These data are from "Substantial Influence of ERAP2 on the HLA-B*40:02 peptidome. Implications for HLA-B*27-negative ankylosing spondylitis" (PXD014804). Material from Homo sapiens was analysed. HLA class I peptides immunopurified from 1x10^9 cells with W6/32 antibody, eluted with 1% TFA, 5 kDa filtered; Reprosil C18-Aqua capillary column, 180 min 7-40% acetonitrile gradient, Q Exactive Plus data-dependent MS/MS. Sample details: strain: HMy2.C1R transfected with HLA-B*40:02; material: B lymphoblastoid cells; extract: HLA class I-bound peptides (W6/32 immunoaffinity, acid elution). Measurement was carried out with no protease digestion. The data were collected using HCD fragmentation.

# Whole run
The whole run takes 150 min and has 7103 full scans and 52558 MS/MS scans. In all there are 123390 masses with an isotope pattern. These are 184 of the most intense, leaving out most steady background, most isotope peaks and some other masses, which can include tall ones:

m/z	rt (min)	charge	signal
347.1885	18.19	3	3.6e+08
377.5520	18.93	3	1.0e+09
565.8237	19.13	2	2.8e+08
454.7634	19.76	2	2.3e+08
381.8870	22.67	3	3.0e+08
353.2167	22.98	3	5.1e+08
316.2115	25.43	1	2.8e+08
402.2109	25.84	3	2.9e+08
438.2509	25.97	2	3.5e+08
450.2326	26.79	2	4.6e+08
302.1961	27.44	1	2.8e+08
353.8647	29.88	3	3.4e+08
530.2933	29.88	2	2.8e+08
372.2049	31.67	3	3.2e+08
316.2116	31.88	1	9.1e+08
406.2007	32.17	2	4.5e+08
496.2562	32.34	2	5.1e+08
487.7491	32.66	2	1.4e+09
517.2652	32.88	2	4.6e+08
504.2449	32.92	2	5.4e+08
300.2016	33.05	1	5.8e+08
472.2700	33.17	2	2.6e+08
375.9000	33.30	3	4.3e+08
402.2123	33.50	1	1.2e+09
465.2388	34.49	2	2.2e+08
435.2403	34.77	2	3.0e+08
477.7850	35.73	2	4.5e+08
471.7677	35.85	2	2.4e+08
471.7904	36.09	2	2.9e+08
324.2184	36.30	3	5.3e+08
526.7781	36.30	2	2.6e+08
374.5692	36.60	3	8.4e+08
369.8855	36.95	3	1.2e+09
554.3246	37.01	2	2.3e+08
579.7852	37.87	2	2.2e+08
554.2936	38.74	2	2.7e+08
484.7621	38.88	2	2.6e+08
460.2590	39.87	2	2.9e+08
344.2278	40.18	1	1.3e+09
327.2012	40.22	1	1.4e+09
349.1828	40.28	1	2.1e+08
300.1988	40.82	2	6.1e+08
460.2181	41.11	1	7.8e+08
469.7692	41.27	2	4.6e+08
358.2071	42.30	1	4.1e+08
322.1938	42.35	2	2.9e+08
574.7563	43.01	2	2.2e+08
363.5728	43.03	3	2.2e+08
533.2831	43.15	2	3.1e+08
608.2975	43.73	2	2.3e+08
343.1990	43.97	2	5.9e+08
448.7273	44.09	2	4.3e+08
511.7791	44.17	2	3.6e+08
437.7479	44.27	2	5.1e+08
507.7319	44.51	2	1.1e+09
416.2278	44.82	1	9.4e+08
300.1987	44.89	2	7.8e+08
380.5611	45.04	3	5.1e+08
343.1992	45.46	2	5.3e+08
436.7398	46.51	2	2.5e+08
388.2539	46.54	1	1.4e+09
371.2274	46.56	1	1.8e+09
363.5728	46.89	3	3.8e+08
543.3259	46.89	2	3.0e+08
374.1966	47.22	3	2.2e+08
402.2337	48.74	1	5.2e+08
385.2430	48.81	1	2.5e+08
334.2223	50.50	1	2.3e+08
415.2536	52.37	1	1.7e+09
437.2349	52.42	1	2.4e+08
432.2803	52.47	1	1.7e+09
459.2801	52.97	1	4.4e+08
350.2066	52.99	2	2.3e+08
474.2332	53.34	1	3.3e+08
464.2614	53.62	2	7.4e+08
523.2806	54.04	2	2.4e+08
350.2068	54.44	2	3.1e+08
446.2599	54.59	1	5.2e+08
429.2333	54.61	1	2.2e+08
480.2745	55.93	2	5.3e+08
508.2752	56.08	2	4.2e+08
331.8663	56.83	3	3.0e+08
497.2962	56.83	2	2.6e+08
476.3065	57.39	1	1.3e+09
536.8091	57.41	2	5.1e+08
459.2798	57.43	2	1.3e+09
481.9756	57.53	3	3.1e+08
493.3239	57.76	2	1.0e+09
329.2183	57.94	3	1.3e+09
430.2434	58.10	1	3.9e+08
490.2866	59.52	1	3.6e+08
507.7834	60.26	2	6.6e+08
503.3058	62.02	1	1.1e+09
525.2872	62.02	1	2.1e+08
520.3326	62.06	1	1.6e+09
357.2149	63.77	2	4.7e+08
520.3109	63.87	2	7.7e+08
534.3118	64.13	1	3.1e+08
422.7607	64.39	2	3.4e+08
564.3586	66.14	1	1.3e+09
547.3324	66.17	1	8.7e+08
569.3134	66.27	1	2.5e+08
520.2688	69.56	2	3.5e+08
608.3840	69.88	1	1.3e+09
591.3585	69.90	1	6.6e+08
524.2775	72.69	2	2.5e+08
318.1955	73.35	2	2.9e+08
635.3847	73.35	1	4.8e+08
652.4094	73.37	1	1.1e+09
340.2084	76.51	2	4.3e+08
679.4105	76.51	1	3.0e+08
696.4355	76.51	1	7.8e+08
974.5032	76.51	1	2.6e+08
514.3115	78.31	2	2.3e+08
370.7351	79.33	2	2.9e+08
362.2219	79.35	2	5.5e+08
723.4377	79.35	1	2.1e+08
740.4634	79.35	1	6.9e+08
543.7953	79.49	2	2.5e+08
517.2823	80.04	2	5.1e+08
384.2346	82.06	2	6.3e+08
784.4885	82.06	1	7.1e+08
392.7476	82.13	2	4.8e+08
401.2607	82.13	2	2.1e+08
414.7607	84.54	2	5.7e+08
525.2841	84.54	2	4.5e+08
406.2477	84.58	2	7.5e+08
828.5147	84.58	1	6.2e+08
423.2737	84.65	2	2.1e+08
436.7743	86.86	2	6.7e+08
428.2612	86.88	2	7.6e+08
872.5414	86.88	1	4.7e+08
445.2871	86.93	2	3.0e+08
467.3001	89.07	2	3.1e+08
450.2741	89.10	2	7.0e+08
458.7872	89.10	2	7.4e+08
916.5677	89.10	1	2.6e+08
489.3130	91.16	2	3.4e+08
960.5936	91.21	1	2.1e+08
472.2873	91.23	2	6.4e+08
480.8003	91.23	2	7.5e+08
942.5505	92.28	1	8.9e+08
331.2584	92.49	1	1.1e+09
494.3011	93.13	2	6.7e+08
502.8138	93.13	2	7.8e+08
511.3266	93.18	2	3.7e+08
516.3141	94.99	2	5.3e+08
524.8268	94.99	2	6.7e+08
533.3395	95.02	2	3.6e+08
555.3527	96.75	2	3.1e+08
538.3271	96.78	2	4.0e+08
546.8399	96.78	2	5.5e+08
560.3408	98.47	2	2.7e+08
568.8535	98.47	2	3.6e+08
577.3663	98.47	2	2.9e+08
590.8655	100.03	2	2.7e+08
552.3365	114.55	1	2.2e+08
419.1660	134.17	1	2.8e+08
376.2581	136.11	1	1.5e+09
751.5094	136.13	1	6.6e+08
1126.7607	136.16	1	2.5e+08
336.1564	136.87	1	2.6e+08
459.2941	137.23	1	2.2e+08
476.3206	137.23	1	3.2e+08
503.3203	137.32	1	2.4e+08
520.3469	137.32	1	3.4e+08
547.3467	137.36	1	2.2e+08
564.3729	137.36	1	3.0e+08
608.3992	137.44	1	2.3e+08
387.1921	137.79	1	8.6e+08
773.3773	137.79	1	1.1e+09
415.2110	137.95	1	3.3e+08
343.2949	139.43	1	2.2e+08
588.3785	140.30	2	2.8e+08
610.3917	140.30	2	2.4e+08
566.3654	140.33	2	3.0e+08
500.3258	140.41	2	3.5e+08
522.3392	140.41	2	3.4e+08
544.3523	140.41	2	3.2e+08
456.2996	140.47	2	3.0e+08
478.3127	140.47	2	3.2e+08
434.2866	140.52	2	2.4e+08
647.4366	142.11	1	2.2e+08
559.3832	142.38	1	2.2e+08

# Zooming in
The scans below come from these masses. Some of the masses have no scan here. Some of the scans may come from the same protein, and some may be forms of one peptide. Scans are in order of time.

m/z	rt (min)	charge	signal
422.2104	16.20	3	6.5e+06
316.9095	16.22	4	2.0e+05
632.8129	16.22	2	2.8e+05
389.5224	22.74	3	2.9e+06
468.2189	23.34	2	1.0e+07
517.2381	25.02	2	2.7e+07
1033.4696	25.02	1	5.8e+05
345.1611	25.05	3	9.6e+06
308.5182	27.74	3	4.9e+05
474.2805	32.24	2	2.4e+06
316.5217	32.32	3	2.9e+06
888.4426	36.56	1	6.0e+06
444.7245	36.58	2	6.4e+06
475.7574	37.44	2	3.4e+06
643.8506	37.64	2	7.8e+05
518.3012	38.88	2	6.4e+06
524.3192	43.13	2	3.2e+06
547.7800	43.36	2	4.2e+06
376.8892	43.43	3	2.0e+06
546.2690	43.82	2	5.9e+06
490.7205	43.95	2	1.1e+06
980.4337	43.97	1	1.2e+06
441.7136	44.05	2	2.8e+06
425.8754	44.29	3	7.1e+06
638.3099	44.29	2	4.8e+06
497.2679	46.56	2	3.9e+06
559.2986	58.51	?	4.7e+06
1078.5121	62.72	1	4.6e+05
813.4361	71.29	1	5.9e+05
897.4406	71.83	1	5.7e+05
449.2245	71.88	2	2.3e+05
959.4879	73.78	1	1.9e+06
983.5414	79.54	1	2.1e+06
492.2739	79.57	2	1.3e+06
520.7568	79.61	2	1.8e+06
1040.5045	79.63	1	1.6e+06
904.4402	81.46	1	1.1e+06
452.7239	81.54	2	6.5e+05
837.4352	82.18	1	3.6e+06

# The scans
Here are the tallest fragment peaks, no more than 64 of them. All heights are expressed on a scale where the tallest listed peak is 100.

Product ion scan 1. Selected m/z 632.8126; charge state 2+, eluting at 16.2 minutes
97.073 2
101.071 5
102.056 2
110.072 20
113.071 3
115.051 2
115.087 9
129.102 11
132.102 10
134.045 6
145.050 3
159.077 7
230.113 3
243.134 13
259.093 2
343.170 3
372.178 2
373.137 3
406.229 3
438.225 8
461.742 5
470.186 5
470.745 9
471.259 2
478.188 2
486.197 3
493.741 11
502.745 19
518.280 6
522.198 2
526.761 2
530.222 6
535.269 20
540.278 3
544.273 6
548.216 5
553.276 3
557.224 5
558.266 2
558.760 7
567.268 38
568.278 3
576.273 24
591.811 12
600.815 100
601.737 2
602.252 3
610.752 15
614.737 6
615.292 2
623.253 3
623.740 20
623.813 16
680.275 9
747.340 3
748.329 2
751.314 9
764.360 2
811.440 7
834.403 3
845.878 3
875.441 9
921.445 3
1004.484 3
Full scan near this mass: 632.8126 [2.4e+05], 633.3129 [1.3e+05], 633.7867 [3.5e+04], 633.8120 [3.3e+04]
Sequence: GERKM(+15.99)EKEEL, probability 99%
From: Anaphase-promoting complex subunit 5 (ANAPC5, Q9UJX4)
Fragment annotation:
prec-CH4SO 2+	600.82
b9 2+	567.27
b8 2+	502.75
prec-H2O 2+	623.81
y2-H2O	243.13
b8-H2O 2+	493.74
y1	132.10
b7	875.44
b7 2+	438.23
b7-CH4SO	811.44
a2	159.08
b9-NH3 2+	558.76
y4	518.28
b6	747.34
b3	343.17
b8	1004.48
imm(E)	102.06
b9-H2O 2+	558.27
y3-H2O	372.18
b4	471.26

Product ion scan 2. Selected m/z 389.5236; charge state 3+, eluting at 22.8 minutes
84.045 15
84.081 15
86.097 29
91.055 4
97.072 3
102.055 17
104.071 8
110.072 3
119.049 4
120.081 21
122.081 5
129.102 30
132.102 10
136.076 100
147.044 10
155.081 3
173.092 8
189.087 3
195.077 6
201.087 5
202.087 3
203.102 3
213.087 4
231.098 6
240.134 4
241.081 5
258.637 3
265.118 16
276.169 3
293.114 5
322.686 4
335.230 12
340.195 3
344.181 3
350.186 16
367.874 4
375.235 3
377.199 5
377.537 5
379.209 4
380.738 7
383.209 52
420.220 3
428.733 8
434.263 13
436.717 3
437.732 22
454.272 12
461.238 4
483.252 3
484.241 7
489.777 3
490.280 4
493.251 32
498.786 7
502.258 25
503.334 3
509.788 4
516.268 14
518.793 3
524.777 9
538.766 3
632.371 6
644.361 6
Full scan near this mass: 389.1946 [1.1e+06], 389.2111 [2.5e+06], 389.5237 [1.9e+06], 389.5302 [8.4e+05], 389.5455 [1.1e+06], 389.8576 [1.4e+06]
Sequence: YETEKHRGF, probability 99%
From: Peptidyl-prolyl cis-trans isomerase E (PPIE, Q9UNP9)
Fragment annotation:
imm(Y)	136.08
y8-H2O 2+	493.25
y8 2+	502.26
y7 2+	437.73
imm(F)	120.08
imm(E)	102.06
a2	265.12
imm(K-NH3)	84.08
imm(E-H2O)	84.05
y4	516.27
y5	644.36
b2	293.11
y5 2+	322.69
y3	379.21
imm(H)	110.07
y4 2+	258.64

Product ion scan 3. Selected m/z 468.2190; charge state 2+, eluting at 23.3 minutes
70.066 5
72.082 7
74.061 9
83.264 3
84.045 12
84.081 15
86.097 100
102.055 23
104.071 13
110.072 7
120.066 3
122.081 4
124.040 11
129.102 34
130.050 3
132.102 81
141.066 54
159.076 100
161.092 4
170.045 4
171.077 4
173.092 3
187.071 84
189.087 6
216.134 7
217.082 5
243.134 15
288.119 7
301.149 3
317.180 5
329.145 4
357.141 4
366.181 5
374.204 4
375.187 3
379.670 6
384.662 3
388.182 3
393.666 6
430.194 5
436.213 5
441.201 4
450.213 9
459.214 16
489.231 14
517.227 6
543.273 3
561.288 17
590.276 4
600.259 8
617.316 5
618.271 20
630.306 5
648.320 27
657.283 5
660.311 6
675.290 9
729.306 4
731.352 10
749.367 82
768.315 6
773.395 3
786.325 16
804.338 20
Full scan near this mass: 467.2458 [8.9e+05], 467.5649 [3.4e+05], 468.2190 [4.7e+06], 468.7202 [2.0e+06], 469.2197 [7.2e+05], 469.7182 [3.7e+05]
Sequence: GETSKGDEL, probability 98%
From: Zinc finger MYM-type protein 3 (ZMYM3, Q14202)
Fragment annotation:
imm(L/I)	86.10
a2	159.08
b2	187.07
y7	749.37
y1	132.10
y6	648.32
imm(E)	102.06
b8	804.34
y5	561.29
prec-H2O 2+	459.21
b8-H2O	786.33
y2-H2O	243.13
imm(K-NH3)	84.08
imm(E-H2O)	84.05
y7-H2O	731.35
imm(T)	74.06
b7	675.29
int(SK)	216.13
b3	288.12
b8-H2O 2+	393.67
int(TS)	189.09
int(TSK)	317.18
int(KGDE)	430.19
y6-H2O	630.31
b7-H2O	657.28
y7-H2O 2+	366.18
b4-H2O	357.14
int(TS-CO)	161.09
b7-H2O 2+	329.15
int(TS-H2O)	171.08
int(TSKG)	374.20
y5-H2O	543.27
int(KGD)	301.15
y7 2+	375.19
int(SKGD)	388.18

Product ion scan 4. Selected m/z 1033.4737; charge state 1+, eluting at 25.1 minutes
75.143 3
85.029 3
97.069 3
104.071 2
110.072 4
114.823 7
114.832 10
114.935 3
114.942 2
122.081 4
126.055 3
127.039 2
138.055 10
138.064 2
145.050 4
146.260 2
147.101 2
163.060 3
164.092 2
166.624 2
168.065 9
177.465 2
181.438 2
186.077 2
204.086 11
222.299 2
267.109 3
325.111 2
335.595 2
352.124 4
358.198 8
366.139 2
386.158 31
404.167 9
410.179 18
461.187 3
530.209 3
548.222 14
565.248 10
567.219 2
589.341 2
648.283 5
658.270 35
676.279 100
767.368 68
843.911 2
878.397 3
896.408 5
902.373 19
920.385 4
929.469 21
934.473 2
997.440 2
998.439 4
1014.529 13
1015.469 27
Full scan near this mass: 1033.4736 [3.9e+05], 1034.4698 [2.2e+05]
Sequence: HEHGSQPEL, probability 99%
From: Gem-associated protein 5 (GEMIN5, Q8TEQ6)
Fragment annotation:
b6	676.28
y7	767.37
b6-H2O	658.27
prec-H2O	1015.47
b8	902.37
int(HGSQ)	410.18
b5	548.22
b3	404.17
y3	358.20
a6	648.28
y8	896.41
imm(H)	110.07
b4	461.19
b5-H2O	530.21
b2	267.11
y8-H2O	878.40

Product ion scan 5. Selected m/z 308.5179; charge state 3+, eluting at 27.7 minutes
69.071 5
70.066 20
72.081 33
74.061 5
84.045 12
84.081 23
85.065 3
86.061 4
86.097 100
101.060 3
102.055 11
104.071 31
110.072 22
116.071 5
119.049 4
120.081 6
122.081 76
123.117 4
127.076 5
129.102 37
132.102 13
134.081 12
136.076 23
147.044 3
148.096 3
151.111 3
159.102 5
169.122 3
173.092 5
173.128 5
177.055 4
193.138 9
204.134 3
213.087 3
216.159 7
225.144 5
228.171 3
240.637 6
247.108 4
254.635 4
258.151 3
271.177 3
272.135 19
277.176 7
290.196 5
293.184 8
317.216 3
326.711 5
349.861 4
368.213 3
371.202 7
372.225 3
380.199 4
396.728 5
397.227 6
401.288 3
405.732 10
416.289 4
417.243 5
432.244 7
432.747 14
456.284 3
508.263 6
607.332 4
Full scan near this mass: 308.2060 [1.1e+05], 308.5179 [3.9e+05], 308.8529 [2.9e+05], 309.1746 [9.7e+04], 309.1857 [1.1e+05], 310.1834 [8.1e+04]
Sequence: RDVHVKGL, probability 99%
From: 5'-nucleotidase domain-containing protein 2 (NT5DC2, Q9H857)
Fragment annotation:
imm(L/I)	86.10
imm(V)	72.08
imm(K-NH3)	84.08
imm(H)	110.07
b2	272.14
y1	132.10
b3	371.20
y5 2+	277.18
b4	508.26
y6 2+	326.71
b7 2+	396.73
b5	607.33
b4 2+	254.64
y4	416.29
b6 2+	368.21
y3	317.22

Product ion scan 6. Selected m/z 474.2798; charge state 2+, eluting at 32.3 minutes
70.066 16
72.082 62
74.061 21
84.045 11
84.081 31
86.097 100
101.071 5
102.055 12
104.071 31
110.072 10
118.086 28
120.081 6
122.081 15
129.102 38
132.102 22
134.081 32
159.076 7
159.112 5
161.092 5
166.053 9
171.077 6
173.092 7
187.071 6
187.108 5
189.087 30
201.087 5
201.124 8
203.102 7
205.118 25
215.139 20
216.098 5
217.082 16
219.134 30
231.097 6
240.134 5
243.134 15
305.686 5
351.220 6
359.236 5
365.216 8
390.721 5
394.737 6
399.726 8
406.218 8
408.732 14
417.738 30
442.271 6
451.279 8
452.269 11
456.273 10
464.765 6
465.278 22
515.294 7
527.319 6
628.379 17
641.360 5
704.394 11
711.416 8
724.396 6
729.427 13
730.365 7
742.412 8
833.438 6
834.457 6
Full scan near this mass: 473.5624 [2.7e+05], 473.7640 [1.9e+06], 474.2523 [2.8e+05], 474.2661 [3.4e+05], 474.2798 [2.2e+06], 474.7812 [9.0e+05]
Sequence: TERKITSL, probability 98%
From: UV radiation resistance-associated gene protein (UVRAG, Q9P2Y5)
Fragment annotation:
imm(L/I)	86.10
imm(K-NH3)	84.08
y2	219.13
y1	132.10
prec-H2O 2+	465.28
a1	74.06
b5	628.38
b7 2+	408.73
b6	729.43
imm(E)	102.06
imm(E-H2O)	84.05
b7-H2O 2+	399.73
b6 2+	365.22
y2-H2O	201.12
b6-H2O	711.42
a2	203.10
b4	515.29
b2	231.10
b5-H2O 2+	305.69
y6 2+	359.24

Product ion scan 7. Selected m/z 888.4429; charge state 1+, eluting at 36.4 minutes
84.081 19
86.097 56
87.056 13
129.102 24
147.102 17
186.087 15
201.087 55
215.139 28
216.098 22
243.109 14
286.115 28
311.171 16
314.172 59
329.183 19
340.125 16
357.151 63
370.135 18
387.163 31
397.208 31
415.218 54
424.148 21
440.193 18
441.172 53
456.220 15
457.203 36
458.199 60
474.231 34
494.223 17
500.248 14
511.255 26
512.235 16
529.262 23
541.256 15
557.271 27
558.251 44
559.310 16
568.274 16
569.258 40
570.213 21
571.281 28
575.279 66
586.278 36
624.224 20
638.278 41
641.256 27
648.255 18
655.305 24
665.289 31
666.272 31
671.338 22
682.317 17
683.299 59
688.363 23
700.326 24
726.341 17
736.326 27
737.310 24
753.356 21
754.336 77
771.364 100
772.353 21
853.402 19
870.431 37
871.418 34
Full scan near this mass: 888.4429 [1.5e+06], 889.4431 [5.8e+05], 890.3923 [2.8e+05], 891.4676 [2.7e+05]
Sequence: AEITNGNAV, probability 99%
From: Gem-associated protein 5 (GEMIN5, Q8TEQ6)
Fragment annotation:
b8	771.36
b8-NH3	754.34
y6	575.28
int(NGNA)	357.15
b7-NH3	683.30
b3	314.17
imm(L/I)	86.10
b2	201.09
b4	415.22
y6-NH3	558.25
b6-NH3	569.26
prec-H2O	870.43
y5-NH3	457.20
b6	586.28
y5	474.23
prec-NH3	871.42
int(TNGN)	387.16
b4-H2O	397.21
int(NGN)	286.12
int(IT)	215.14
y6-H2O	557.27
b5-H2O	511.26
b7	700.33
b5	529.26
y7	688.36
int(TN)	216.10
y7-NH3	671.34
b8-H2O	753.36
int(ITN)	329.18
b7-H2O	682.32
b5-NH3	512.24
b6-H2O	568.27
int(ITN-H2O)	311.17
int(NA)	186.09
int(GNA)	243.11
imm(N)	87.06

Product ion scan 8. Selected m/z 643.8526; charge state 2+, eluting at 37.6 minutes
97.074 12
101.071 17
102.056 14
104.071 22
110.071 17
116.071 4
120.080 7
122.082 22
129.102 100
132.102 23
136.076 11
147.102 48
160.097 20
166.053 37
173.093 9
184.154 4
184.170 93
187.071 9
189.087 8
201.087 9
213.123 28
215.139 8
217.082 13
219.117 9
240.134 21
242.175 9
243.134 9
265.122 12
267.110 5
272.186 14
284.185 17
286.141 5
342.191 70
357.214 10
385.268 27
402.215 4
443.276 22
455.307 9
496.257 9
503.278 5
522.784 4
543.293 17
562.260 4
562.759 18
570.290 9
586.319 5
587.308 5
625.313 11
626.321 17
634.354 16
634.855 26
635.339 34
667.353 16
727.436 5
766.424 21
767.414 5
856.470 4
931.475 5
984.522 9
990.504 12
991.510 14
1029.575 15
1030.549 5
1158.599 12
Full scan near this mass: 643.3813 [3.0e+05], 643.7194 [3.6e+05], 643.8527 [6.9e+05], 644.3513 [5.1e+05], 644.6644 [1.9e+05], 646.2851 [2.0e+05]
Sequence: KEVEKIEQNGL, probability 99%
From: Nesprin-1 (SYNE1, Q8NF91)
Fragment annotation:
prec-NH3 2+	635.34
prec-H2O 2+	634.86
y1	132.10
b2-H2O	240.13
imm(Q)	101.07
imm(E)	102.06
y10	1158.60
b3	357.21
b8	984.52
y3-NH3	286.14
b6	727.44
b7	856.47

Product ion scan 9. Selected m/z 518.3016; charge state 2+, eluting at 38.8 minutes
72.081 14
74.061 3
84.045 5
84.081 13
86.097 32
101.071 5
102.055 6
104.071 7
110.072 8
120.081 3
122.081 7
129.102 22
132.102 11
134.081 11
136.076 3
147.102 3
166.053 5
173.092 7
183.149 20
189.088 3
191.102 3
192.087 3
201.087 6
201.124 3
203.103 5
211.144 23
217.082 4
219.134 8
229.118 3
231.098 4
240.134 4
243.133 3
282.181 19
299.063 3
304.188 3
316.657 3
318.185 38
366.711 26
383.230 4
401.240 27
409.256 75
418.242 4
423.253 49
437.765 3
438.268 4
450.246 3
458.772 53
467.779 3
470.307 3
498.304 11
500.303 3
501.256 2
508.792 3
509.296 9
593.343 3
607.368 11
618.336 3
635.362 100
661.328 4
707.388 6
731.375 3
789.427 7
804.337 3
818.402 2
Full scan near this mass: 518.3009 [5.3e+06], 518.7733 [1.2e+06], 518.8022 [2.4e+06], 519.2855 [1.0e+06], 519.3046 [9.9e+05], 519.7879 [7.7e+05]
Sequence: REVIHPLAT, probability 99%
From: STEAP1 protein (STEAP1, Q9UHE8) (or a close relative)
Fragment annotation:
b5	635.36
b8 2+	458.77
b7 2+	423.25
b5 2+	318.19
imm(L/I)	86.10
y4	401.24
b6 2+	366.71
int(PL)	211.14
int(PL-CO)	183.15
int(PLA)	282.18
imm(V)	72.08
b4	498.30
a5	607.37
prec-H2O 2+	509.30
imm(H)	110.07
y2-H2O	173.09
y1-H2O	102.06
imm(E-H2O)	84.05
y4-H2O	383.23
imm(T)	74.06
y3	304.19
int(EV)	229.12
a4	470.31
b5-NH3	618.34
y2	191.10
int(EV-CO)	201.12

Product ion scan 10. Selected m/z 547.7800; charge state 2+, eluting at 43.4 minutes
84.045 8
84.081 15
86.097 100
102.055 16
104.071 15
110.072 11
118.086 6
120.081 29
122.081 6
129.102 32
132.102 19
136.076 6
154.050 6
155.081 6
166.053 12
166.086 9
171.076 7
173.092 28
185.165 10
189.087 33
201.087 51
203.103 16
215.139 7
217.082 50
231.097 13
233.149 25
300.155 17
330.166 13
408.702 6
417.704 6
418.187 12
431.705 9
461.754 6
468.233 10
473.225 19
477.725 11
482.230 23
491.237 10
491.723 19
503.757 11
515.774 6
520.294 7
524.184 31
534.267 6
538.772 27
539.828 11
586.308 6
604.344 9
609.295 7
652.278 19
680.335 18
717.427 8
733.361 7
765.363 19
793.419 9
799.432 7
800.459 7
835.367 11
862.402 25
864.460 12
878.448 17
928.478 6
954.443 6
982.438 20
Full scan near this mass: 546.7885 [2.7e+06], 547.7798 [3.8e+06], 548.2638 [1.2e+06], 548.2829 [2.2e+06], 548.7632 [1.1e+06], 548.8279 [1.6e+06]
Sequence: TEM(+15.99)LTRNTL, probability 99%
From: E3 ubiquitin-protein ligase RNF213 (RNF213, Q63HN8)
Fragment annotation:
imm(L/I)	86.10
prec-H2O 2+	538.77
y2	233.15
b7	862.40
b8 2+	482.23
b8-H2O 2+	473.23
y1	132.10
a2	203.10
imm(E)	102.06
y3-NH3	330.17
b2	231.10
y7	864.46
b7 2+	431.71
y5	604.34
imm(E-H2O)	84.05
y6	717.43
y7-CH4SO	800.46
y2-H2O	215.14

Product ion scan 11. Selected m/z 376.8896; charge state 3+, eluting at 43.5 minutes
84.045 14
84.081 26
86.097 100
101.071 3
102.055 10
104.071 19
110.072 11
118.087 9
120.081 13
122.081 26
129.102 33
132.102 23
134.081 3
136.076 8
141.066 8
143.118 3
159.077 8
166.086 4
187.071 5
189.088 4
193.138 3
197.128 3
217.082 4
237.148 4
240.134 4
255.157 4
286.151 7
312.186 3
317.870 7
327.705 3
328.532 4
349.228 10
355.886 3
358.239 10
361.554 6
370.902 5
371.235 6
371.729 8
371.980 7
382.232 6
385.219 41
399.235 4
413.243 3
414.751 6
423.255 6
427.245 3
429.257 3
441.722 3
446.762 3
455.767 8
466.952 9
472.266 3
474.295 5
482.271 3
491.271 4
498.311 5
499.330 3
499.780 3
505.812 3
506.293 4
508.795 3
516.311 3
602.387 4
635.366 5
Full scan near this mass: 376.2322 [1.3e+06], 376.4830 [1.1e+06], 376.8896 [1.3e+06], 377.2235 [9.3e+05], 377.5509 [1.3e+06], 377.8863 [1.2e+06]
Sequence: REVLHKFTV, probability 99%
From: Eukaryotic peptide chain release factor subunit 1 (ETF1, P62495)
Fragment annotation:
imm(L/I)	86.10
b3	385.22
imm(K-NH3)	84.08
imm(E-H2O)	84.05
imm(F)	120.08
imm(H)	110.07
imm(E)	102.06
y1	118.09
b7 2+	455.77
b2	286.15
b6 2+	382.23
b4	498.31
b5	635.37
b8 2+	506.29
b7-H2O 2+	446.76

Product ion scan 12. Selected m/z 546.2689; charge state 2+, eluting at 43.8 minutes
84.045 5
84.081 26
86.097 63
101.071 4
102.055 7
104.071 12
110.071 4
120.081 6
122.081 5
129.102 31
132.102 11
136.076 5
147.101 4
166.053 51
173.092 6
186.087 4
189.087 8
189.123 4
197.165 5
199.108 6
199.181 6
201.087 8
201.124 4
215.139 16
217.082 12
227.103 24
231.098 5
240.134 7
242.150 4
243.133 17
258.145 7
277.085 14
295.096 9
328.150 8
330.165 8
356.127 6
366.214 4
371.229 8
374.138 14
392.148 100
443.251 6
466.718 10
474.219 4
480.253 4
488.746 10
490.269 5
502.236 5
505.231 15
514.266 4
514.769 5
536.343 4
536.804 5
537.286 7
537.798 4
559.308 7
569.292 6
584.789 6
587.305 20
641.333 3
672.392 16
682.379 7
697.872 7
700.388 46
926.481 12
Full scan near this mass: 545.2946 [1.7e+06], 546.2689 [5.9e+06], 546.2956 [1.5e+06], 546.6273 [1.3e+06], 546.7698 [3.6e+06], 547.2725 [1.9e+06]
Sequence: KESEILPEM(+15.99), probability 99%
From: E3 ubiquitin-protein ligase RNF213 (RNF213, Q63HN8)
Fragment annotation:
y3	392.15
imm(L/I)	86.10
y1	166.05
b6	700.39
imm(K-NH3)	84.08
int(PE)	227.10
b5	587.31
int(EI)	243.13
a6	672.39
int(EI-CO)	215.14
y4	505.23
y3-H2O	374.14
y2-H2O	277.09
b8	926.48
int(ES)	217.08
y2	295.10
int(SEI)	330.17
b3-NH3	328.15
int(ES-CO)	189.09
b2	258.15
b2-H2O	240.13
b6-H2O	682.38
imm(E)	102.06
a5	559.31
int(SEIL)	443.25
b5-H2O	569.29
int(PE-CO)	199.11
y2-CH4SO	231.10
prec-CH4SO 2+ 13C	514.77
imm(E-H2O)	84.05
prec-CH4SO 2+	514.27
b4	474.22

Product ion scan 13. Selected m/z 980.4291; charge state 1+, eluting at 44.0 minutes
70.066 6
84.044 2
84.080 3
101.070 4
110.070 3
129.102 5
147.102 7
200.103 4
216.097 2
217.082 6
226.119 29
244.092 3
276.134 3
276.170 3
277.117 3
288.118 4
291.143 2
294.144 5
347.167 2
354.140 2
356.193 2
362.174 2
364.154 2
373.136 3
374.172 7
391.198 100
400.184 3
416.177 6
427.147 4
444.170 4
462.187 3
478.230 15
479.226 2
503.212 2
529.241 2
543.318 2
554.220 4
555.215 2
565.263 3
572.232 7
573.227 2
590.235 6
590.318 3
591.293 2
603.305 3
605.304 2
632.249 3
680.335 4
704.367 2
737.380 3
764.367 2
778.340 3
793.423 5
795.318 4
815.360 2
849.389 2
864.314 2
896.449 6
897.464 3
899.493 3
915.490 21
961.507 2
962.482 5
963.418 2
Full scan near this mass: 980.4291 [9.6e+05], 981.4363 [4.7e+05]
Sequence: SEAQSSPQF, probability 99%
From: E3 ubiquitin-protein ligase RNF213 (RNF213, Q63HN8)
Fragment annotation:
y3	391.20
int(PQ)	226.12
y4	478.23
b6-H2O	572.23
b2	217.08
b4	416.18
b6	590.24
imm(P)	70.07
y2	294.14
b3	288.12
int(AQ)	200.10
imm(Q)	101.07
y2-H2O	276.13
y5	565.26
int(QSSP)	400.18
y7	764.37
prec-NH3	963.42
imm(E-H2O)	84.04
b8	815.36
b5	503.21
int(QS)	216.10

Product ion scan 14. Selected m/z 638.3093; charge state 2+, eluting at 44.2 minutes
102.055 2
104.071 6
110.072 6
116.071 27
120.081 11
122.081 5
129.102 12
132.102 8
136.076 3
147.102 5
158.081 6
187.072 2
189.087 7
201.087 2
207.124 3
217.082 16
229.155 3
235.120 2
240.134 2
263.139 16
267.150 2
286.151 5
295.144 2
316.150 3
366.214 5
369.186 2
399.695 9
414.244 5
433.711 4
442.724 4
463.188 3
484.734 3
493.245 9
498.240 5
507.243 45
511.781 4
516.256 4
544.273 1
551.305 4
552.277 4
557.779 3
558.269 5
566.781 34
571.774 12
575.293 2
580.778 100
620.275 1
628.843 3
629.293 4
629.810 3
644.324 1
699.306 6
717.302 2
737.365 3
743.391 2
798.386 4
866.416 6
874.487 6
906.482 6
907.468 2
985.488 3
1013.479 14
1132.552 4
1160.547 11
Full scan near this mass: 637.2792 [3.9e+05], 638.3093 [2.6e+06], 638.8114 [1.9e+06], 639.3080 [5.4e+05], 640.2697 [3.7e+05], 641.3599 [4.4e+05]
Sequence: REKHGEEFFP, probability 99%
From: Pre-mRNA-splicing factor SYF2 (SYF2, O95926)
Fragment annotation:
b9 2+	580.78
b8 2+	507.24
y1	116.07
y2	263.14
b8	1013.48
b9-H2O 2+	571.77
b9	1160.55
imm(F)	120.08
b7	866.42
imm(H)	110.07
b2	286.15
b3	414.24
b8-H2O 2+	498.24
b7 2+	433.71
a9	1132.55
b4	551.31
a8	985.49
b6	737.37
int(FF)	295.14
int(GE)	187.07
int(FF-CO)	267.15
b6 2+	369.19
imm(E)	102.06

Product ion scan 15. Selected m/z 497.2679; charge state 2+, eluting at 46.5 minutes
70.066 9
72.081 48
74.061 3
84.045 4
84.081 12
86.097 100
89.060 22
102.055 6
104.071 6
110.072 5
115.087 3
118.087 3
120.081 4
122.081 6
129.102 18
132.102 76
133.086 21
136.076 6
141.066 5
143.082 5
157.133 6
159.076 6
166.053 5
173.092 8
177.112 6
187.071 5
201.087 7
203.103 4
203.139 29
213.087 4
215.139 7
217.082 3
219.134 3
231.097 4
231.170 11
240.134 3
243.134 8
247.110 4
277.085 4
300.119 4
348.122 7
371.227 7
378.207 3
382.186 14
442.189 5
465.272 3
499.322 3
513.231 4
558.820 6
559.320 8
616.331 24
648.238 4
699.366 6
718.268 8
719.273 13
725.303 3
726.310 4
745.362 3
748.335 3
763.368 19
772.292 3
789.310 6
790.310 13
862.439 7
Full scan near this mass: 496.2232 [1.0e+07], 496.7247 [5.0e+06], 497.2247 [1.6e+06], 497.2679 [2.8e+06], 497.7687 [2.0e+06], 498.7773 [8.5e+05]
Sequence: KETTGVM(+15.99)VL, probability 90%
From: Pseudouridylate synthase RPUSD4, mitochondrial (RPUSD4, Q96CM3)
Fragment annotation:
imm(L/I)	86.10
y1	132.10
imm(V)	72.08
b6	616.33
b7	763.37
b7 2+	382.19
imm(K-NH3)	84.08
y2	231.17
b8	862.44
int(TG)	159.08
b7-CH4SO	699.37
imm(E)	102.06
int(TG-H2O)	141.07
imm(E-H2O)	84.05
int(TT)	203.10
int(VM(+15.99))	247.11
int(ET-H2O)	213.09
int(ET)	231.10
b2-H2O	240.13
prec-CH4SO 2+	465.27
imm(T)	74.06
y3	378.21
b7-H2O	745.36

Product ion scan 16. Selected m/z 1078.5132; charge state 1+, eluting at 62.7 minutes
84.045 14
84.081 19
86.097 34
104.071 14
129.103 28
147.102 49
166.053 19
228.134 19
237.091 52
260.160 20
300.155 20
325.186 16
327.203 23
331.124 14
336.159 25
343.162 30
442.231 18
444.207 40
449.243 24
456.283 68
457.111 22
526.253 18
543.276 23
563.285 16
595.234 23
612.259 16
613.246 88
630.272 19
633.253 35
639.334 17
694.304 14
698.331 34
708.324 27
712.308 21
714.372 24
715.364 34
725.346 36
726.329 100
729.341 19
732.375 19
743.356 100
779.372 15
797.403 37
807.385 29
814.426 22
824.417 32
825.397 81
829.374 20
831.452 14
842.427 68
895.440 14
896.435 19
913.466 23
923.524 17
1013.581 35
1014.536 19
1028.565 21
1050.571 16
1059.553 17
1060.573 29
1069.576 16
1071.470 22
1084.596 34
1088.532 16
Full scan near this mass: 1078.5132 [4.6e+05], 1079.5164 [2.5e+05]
Sequence: GELTDNLVAM(+15.99), probability 99%
From: Gem-associated protein 5 (GEMIN5, Q8TEQ6)
Fragment annotation:
b7	743.36
b7-NH3	726.33
b6-NH3	613.25
b8-NH3	825.40
b8	842.43
y2	237.09
int(LTDN)	444.21
b7-H2O	725.35
imm(L/I)	86.10
a7	715.36
b8-H2O	824.42
int(DNL)	343.16
y3	336.16
y4	449.24
b9	913.47
int(NLV)	327.20
a8	814.43
b3	300.16
b6	630.27
b9-NH3	896.44
y1	166.05
int(NL)	228.13
int(DNLV)	442.23
b6-H2O	612.26
y5	563.29
imm(E-H2O)	84.05
int(TDN)	331.12

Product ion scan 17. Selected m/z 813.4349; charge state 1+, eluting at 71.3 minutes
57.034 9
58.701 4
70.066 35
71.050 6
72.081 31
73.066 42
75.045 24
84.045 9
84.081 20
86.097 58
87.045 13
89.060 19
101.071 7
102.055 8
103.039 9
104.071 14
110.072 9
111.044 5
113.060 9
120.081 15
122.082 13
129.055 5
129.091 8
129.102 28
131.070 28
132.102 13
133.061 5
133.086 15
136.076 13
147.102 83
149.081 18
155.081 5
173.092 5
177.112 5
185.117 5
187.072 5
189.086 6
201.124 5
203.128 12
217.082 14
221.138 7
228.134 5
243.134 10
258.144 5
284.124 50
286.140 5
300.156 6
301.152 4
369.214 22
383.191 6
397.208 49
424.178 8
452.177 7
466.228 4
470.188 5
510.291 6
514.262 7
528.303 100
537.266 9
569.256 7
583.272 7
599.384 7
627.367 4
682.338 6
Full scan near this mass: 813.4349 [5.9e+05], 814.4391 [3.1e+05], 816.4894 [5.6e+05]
Sequence: ADVPGEIL, probability 85%; else EGVPIDAI, probability 5%
From: DNA mismatch repair protein Msh3 (MSH3, P20585)
Fragment annotation (top candidate):
y5	528.30
imm(L/I)	86.10
int(PGE)	284.12
int(PGEI)	397.21
imm(P)	70.07
imm(V)	72.08
y1	132.10
imm(E-H2O)	84.05
imm(E)	102.06
b6	569.26
b7	682.34
y5-H2O	510.29
b4	383.19
int(GEI)	300.16
b3	286.14
b2	187.07
a3	258.14
y6	627.37

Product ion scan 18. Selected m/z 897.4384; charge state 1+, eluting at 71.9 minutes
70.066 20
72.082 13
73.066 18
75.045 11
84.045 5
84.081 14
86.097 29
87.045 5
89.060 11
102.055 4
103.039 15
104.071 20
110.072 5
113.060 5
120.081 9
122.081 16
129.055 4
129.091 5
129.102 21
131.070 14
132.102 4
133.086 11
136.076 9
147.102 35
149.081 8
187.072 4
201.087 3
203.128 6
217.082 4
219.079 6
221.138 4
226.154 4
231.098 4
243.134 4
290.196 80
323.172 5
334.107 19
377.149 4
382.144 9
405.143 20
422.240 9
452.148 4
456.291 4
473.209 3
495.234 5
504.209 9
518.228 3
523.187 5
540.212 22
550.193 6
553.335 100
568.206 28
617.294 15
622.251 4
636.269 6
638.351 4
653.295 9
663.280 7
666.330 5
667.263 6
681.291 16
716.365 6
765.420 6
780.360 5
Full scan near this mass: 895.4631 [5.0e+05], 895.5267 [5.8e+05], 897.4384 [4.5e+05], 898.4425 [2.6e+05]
Sequence: GEM(+15.99)AYIVV, probability 95%
From: E3 ubiquitin-protein ligase RNF213 (RNF213, Q63HN8)
Fragment annotation:
imm(L/I)	86.10
b5	568.21
a5	540.21
b4	405.14
b3	334.11
b6	681.29
b6-CH4SO	617.29
imm(V)	72.08
a6	653.30
imm(Y)	136.08
b5-CH4SO	504.21
int(M(+15.99)AY)	382.14
b6-H2O	663.28
b5-H2O	550.19
b7-CH4SO	716.37
b7	780.36
imm(E-H2O)	84.05
a4	377.15
b2	187.07
imm(E)	102.06

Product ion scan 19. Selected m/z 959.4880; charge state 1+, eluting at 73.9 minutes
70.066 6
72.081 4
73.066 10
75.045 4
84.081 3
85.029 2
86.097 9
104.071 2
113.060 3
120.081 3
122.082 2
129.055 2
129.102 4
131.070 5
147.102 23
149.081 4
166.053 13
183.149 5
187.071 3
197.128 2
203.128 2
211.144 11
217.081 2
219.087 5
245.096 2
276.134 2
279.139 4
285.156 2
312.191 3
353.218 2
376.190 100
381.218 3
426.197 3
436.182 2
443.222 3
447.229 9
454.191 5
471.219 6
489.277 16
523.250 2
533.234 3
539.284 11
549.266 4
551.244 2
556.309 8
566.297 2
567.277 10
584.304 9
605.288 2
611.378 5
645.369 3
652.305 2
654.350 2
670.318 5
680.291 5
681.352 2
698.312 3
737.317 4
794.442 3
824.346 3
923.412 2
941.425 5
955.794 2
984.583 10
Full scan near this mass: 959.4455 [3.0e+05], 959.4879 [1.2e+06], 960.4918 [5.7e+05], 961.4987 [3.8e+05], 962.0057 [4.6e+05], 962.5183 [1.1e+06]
Sequence: GEGNILPIM(+15.99), probability 99%
From: Peroxisomal biogenesis factor 19 (PEX19, P40855)
Fragment annotation:
y3	376.19
y4	489.28
y1	166.05
int(LP)	211.14
b6-NH3	567.28
b6	584.30
imm(L/I)	86.10
a6	556.31
b5	471.22
imm(P)	70.07
b5-NH3	454.19
int(LP-CO)	183.15
y2	279.14
b2	187.07
y3-CH4SO	312.19
b8	794.44
a5	443.22
b7	681.35
int(GNI)	285.16
b6-H2O	566.30

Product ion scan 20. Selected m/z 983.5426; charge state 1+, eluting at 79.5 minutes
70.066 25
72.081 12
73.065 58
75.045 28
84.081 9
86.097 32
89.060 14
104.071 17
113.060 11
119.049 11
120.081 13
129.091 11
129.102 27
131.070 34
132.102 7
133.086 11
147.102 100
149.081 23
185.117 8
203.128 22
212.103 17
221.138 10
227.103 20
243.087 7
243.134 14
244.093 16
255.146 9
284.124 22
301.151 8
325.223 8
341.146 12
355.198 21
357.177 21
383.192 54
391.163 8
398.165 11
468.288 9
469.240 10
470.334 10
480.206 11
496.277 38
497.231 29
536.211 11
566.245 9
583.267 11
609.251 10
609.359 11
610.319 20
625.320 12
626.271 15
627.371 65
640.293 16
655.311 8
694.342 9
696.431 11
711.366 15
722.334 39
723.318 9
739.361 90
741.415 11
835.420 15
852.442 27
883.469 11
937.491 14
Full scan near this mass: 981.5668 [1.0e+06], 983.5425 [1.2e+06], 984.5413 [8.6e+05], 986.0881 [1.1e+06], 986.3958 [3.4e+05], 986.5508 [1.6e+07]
Sequence: LENPEGVIL, probability 99%
From: Multifunctional protein CAD (CAD, P27708)
Fragment annotation:
b7	739.36
y6	627.37
int(PEGV)	383.19
b7-NH3	722.33
int(PEGVI)	496.28
imm(L/I)	86.10
b8	852.44
imm(P)	70.07
int(PEG)	284.12
b3	357.18
b6	640.29
a7	711.37
b8-NH3	835.42
b2	243.13
int(ENP)	341.15
imm(V)	72.08
y7	741.42
int(NPEG)	398.17
b5	583.27
y6-H2O	609.36
b5-NH3	566.25
y1	132.10

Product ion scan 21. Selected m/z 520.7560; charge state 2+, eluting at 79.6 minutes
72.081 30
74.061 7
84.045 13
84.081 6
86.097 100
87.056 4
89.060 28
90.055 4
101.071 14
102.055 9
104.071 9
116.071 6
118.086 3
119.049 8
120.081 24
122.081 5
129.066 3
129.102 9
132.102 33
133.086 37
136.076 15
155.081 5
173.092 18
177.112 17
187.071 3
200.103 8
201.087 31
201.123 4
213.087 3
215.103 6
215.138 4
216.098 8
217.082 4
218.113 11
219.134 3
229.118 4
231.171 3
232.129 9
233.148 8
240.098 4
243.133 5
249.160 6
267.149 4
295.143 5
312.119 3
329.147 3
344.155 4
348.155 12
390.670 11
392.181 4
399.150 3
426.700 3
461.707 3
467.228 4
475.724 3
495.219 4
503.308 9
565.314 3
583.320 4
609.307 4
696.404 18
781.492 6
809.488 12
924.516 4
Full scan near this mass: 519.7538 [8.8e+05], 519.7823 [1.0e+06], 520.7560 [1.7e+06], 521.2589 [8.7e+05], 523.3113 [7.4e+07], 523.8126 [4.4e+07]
Sequence: AEFFLSQQA, probability 95%
From: Anaphase-promoting complex subunit 5 (ANAPC5, Q9UJX4)
Fragment annotation:
imm(L/I)	86.10
b2	201.09
imm(F)	120.08
a2	173.09
imm(Q)	101.07
imm(E-H2O)	84.05
b3	348.16
y2	218.11
imm(E)	102.06
y2-H2O	200.10
b4	495.22
a4	467.23
y1	90.06
int(SQQ)	344.16
y3-NH3	329.15

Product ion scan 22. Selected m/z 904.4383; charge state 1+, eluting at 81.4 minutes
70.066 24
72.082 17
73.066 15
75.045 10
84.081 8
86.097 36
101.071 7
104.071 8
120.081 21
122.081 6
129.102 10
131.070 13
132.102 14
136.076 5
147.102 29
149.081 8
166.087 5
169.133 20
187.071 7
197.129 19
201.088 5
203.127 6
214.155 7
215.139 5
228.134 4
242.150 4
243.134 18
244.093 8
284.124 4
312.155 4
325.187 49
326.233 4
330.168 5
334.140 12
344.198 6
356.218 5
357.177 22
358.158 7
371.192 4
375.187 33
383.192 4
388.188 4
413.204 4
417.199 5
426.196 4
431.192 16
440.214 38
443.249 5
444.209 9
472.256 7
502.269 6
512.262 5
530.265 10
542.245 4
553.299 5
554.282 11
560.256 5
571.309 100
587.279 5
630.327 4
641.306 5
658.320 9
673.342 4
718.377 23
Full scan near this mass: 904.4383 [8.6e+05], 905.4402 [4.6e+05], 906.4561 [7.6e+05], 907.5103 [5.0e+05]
Sequence: GEFPVQDL, probability 99%
From: MAP kinase-activating death domain protein (MADD, Q8WXG6)
Fragment annotation:
y5	571.31
int(PVQ)	325.19
int(PVQD)	440.21
imm(L/I)	86.10
y3	375.19
imm(P)	70.07
y6	718.38
y3-H2O	357.18
imm(F)	120.08
int(PV-CO)	169.13
int(PV)	197.13
imm(V)	72.08
b4	431.19
y1	132.10
b3	334.14
y5-NH3	554.28
b5	530.27
b6	658.32
int(QD)	244.09
int(FPVQ)	472.26
b2	187.07
imm(Q)	101.07
a5	502.27
int(FPV)	344.20
y5-H2O	553.30
int(VQ)	228.13
a6	630.33

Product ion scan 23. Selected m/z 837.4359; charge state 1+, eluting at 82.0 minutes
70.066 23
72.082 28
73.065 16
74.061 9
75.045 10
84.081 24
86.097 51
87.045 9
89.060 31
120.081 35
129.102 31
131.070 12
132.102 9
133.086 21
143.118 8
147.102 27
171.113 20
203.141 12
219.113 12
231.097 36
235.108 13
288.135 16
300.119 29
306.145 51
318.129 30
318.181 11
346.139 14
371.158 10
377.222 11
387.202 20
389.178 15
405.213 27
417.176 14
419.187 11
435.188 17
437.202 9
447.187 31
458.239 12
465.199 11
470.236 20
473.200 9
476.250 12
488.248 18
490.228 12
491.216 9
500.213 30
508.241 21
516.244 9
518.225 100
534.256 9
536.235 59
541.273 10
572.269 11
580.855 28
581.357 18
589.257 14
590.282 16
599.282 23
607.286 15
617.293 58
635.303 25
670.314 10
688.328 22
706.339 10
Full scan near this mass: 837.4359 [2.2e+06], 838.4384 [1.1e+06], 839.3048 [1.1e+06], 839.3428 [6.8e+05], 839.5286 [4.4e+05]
Sequence: TESFAVAL, probability 95%
From: Anaphase-promoting complex subunit 5 (ANAPC5, Q9UJX4)
Fragment annotation:
b5-H2O	518.23
b5	536.24
b6-H2O	617.29
int(SFA)	306.15
imm(L/I)	86.10
b2	231.10
imm(F)	120.08
b4-H2O	447.19
b3	318.13
imm(V)	72.08
int(SFAV)	405.21
b6	635.30
b7-H2O	688.33
a5	508.24
int(ESFA)	435.19
int(SFA-H2O)	288.14
y2	203.14
b4	465.20
int(FAV)	318.18
b7	706.34
a1	74.06
y1	132.10
a4	437.20

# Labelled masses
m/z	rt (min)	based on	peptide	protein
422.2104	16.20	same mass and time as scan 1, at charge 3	GERKM(+15.99)EKEEL	ANAPC5
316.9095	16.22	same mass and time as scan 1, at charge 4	GERKM(+15.99)EKEEL	ANAPC5
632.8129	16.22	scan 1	GERKM(+15.99)EKEEL	ANAPC5
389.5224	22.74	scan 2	YETEKHRGF	PPIE
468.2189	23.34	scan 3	GETSKGDEL	ZMYM3
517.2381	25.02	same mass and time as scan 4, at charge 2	HEHGSQPEL	GEMIN5
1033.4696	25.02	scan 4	HEHGSQPEL	GEMIN5
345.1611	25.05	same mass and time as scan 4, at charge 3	HEHGSQPEL	GEMIN5
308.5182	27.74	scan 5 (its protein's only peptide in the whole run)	RDVHVKGL	NT5DC2 (rests on one peptide)
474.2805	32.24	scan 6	TERKITSL	UVRAG
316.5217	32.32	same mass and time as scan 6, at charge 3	TERKITSL	UVRAG
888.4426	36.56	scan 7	AEITNGNAV	GEMIN5
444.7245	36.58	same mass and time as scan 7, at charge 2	AEITNGNAV	GEMIN5
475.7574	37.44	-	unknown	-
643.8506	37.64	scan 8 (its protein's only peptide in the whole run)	KEVEKIEQNGL	SYNE1 (rests on one peptide)
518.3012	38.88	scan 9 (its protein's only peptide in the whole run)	REVIHPLAT	STEAP1 (or a close relative) (rests on one peptide)
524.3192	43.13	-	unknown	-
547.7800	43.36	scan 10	TEM(+15.99)LTRNTL	RNF213
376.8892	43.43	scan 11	REVLHKFTV	ETF1
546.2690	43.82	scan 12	KESEILPEM(+15.99)	RNF213
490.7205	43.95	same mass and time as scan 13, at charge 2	SEAQSSPQF	RNF213
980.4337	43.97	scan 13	SEAQSSPQF	RNF213
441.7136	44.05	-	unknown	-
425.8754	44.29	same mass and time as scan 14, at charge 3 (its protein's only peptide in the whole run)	REKHGEEFFP	SYF2 (rests on one peptide)
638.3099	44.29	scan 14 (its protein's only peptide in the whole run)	REKHGEEFFP	SYF2 (rests on one peptide)
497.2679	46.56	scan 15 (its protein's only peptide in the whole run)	KETTGVM(+15.99)VL	RPUSD4 (rests on one peptide)
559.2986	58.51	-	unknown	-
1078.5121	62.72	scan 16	GELTDNLVAM(+15.99)	GEMIN5
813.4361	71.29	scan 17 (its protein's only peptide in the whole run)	ADVPGEIL	MSH3 (rests on one peptide)
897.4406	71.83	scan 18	GEM(+15.99)AYIVV	RNF213
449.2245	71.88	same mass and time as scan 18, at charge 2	GEM(+15.99)AYIVV	RNF213
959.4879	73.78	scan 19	GEGNILPIM(+15.99)	PEX19
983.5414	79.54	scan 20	LENPEGVIL	CAD
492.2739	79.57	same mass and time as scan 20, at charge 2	LENPEGVIL	CAD
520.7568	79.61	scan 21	AEFFLSQQA	ANAPC5
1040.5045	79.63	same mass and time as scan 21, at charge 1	AEFFLSQQA	ANAPC5
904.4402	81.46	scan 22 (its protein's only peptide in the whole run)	GEFPVQDL	MADD (rests on one peptide)
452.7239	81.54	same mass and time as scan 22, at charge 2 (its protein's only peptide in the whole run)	GEFPVQDL	MADD (rests on one peptide)
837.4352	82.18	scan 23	TESFAVAL	ANAPC5

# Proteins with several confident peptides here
- Scans 1, 21 and 23: 3 peptides of Anaphase-promoting complex subunit 5 (ANAPC5, Q9UJX4). These scans cover residues 183-192, 212-220 and 463-470 of its 755 residues.
- Scans 4, 7 and 16: 3 peptides of Gem-associated protein 5 (GEMIN5, Q8TEQ6). These scans cover residues 223-231, 588-596 and 943-952 of its 1508 residues.
- Scans 10, 12, 13 and 18: 4 peptides of E3 ubiquitin-protein ligase RNF213 (RNF213, Q63HN8). These scans cover residues 188-196, 3688-3695, 3867-3875 and 5169-5177 of its 5207 residues.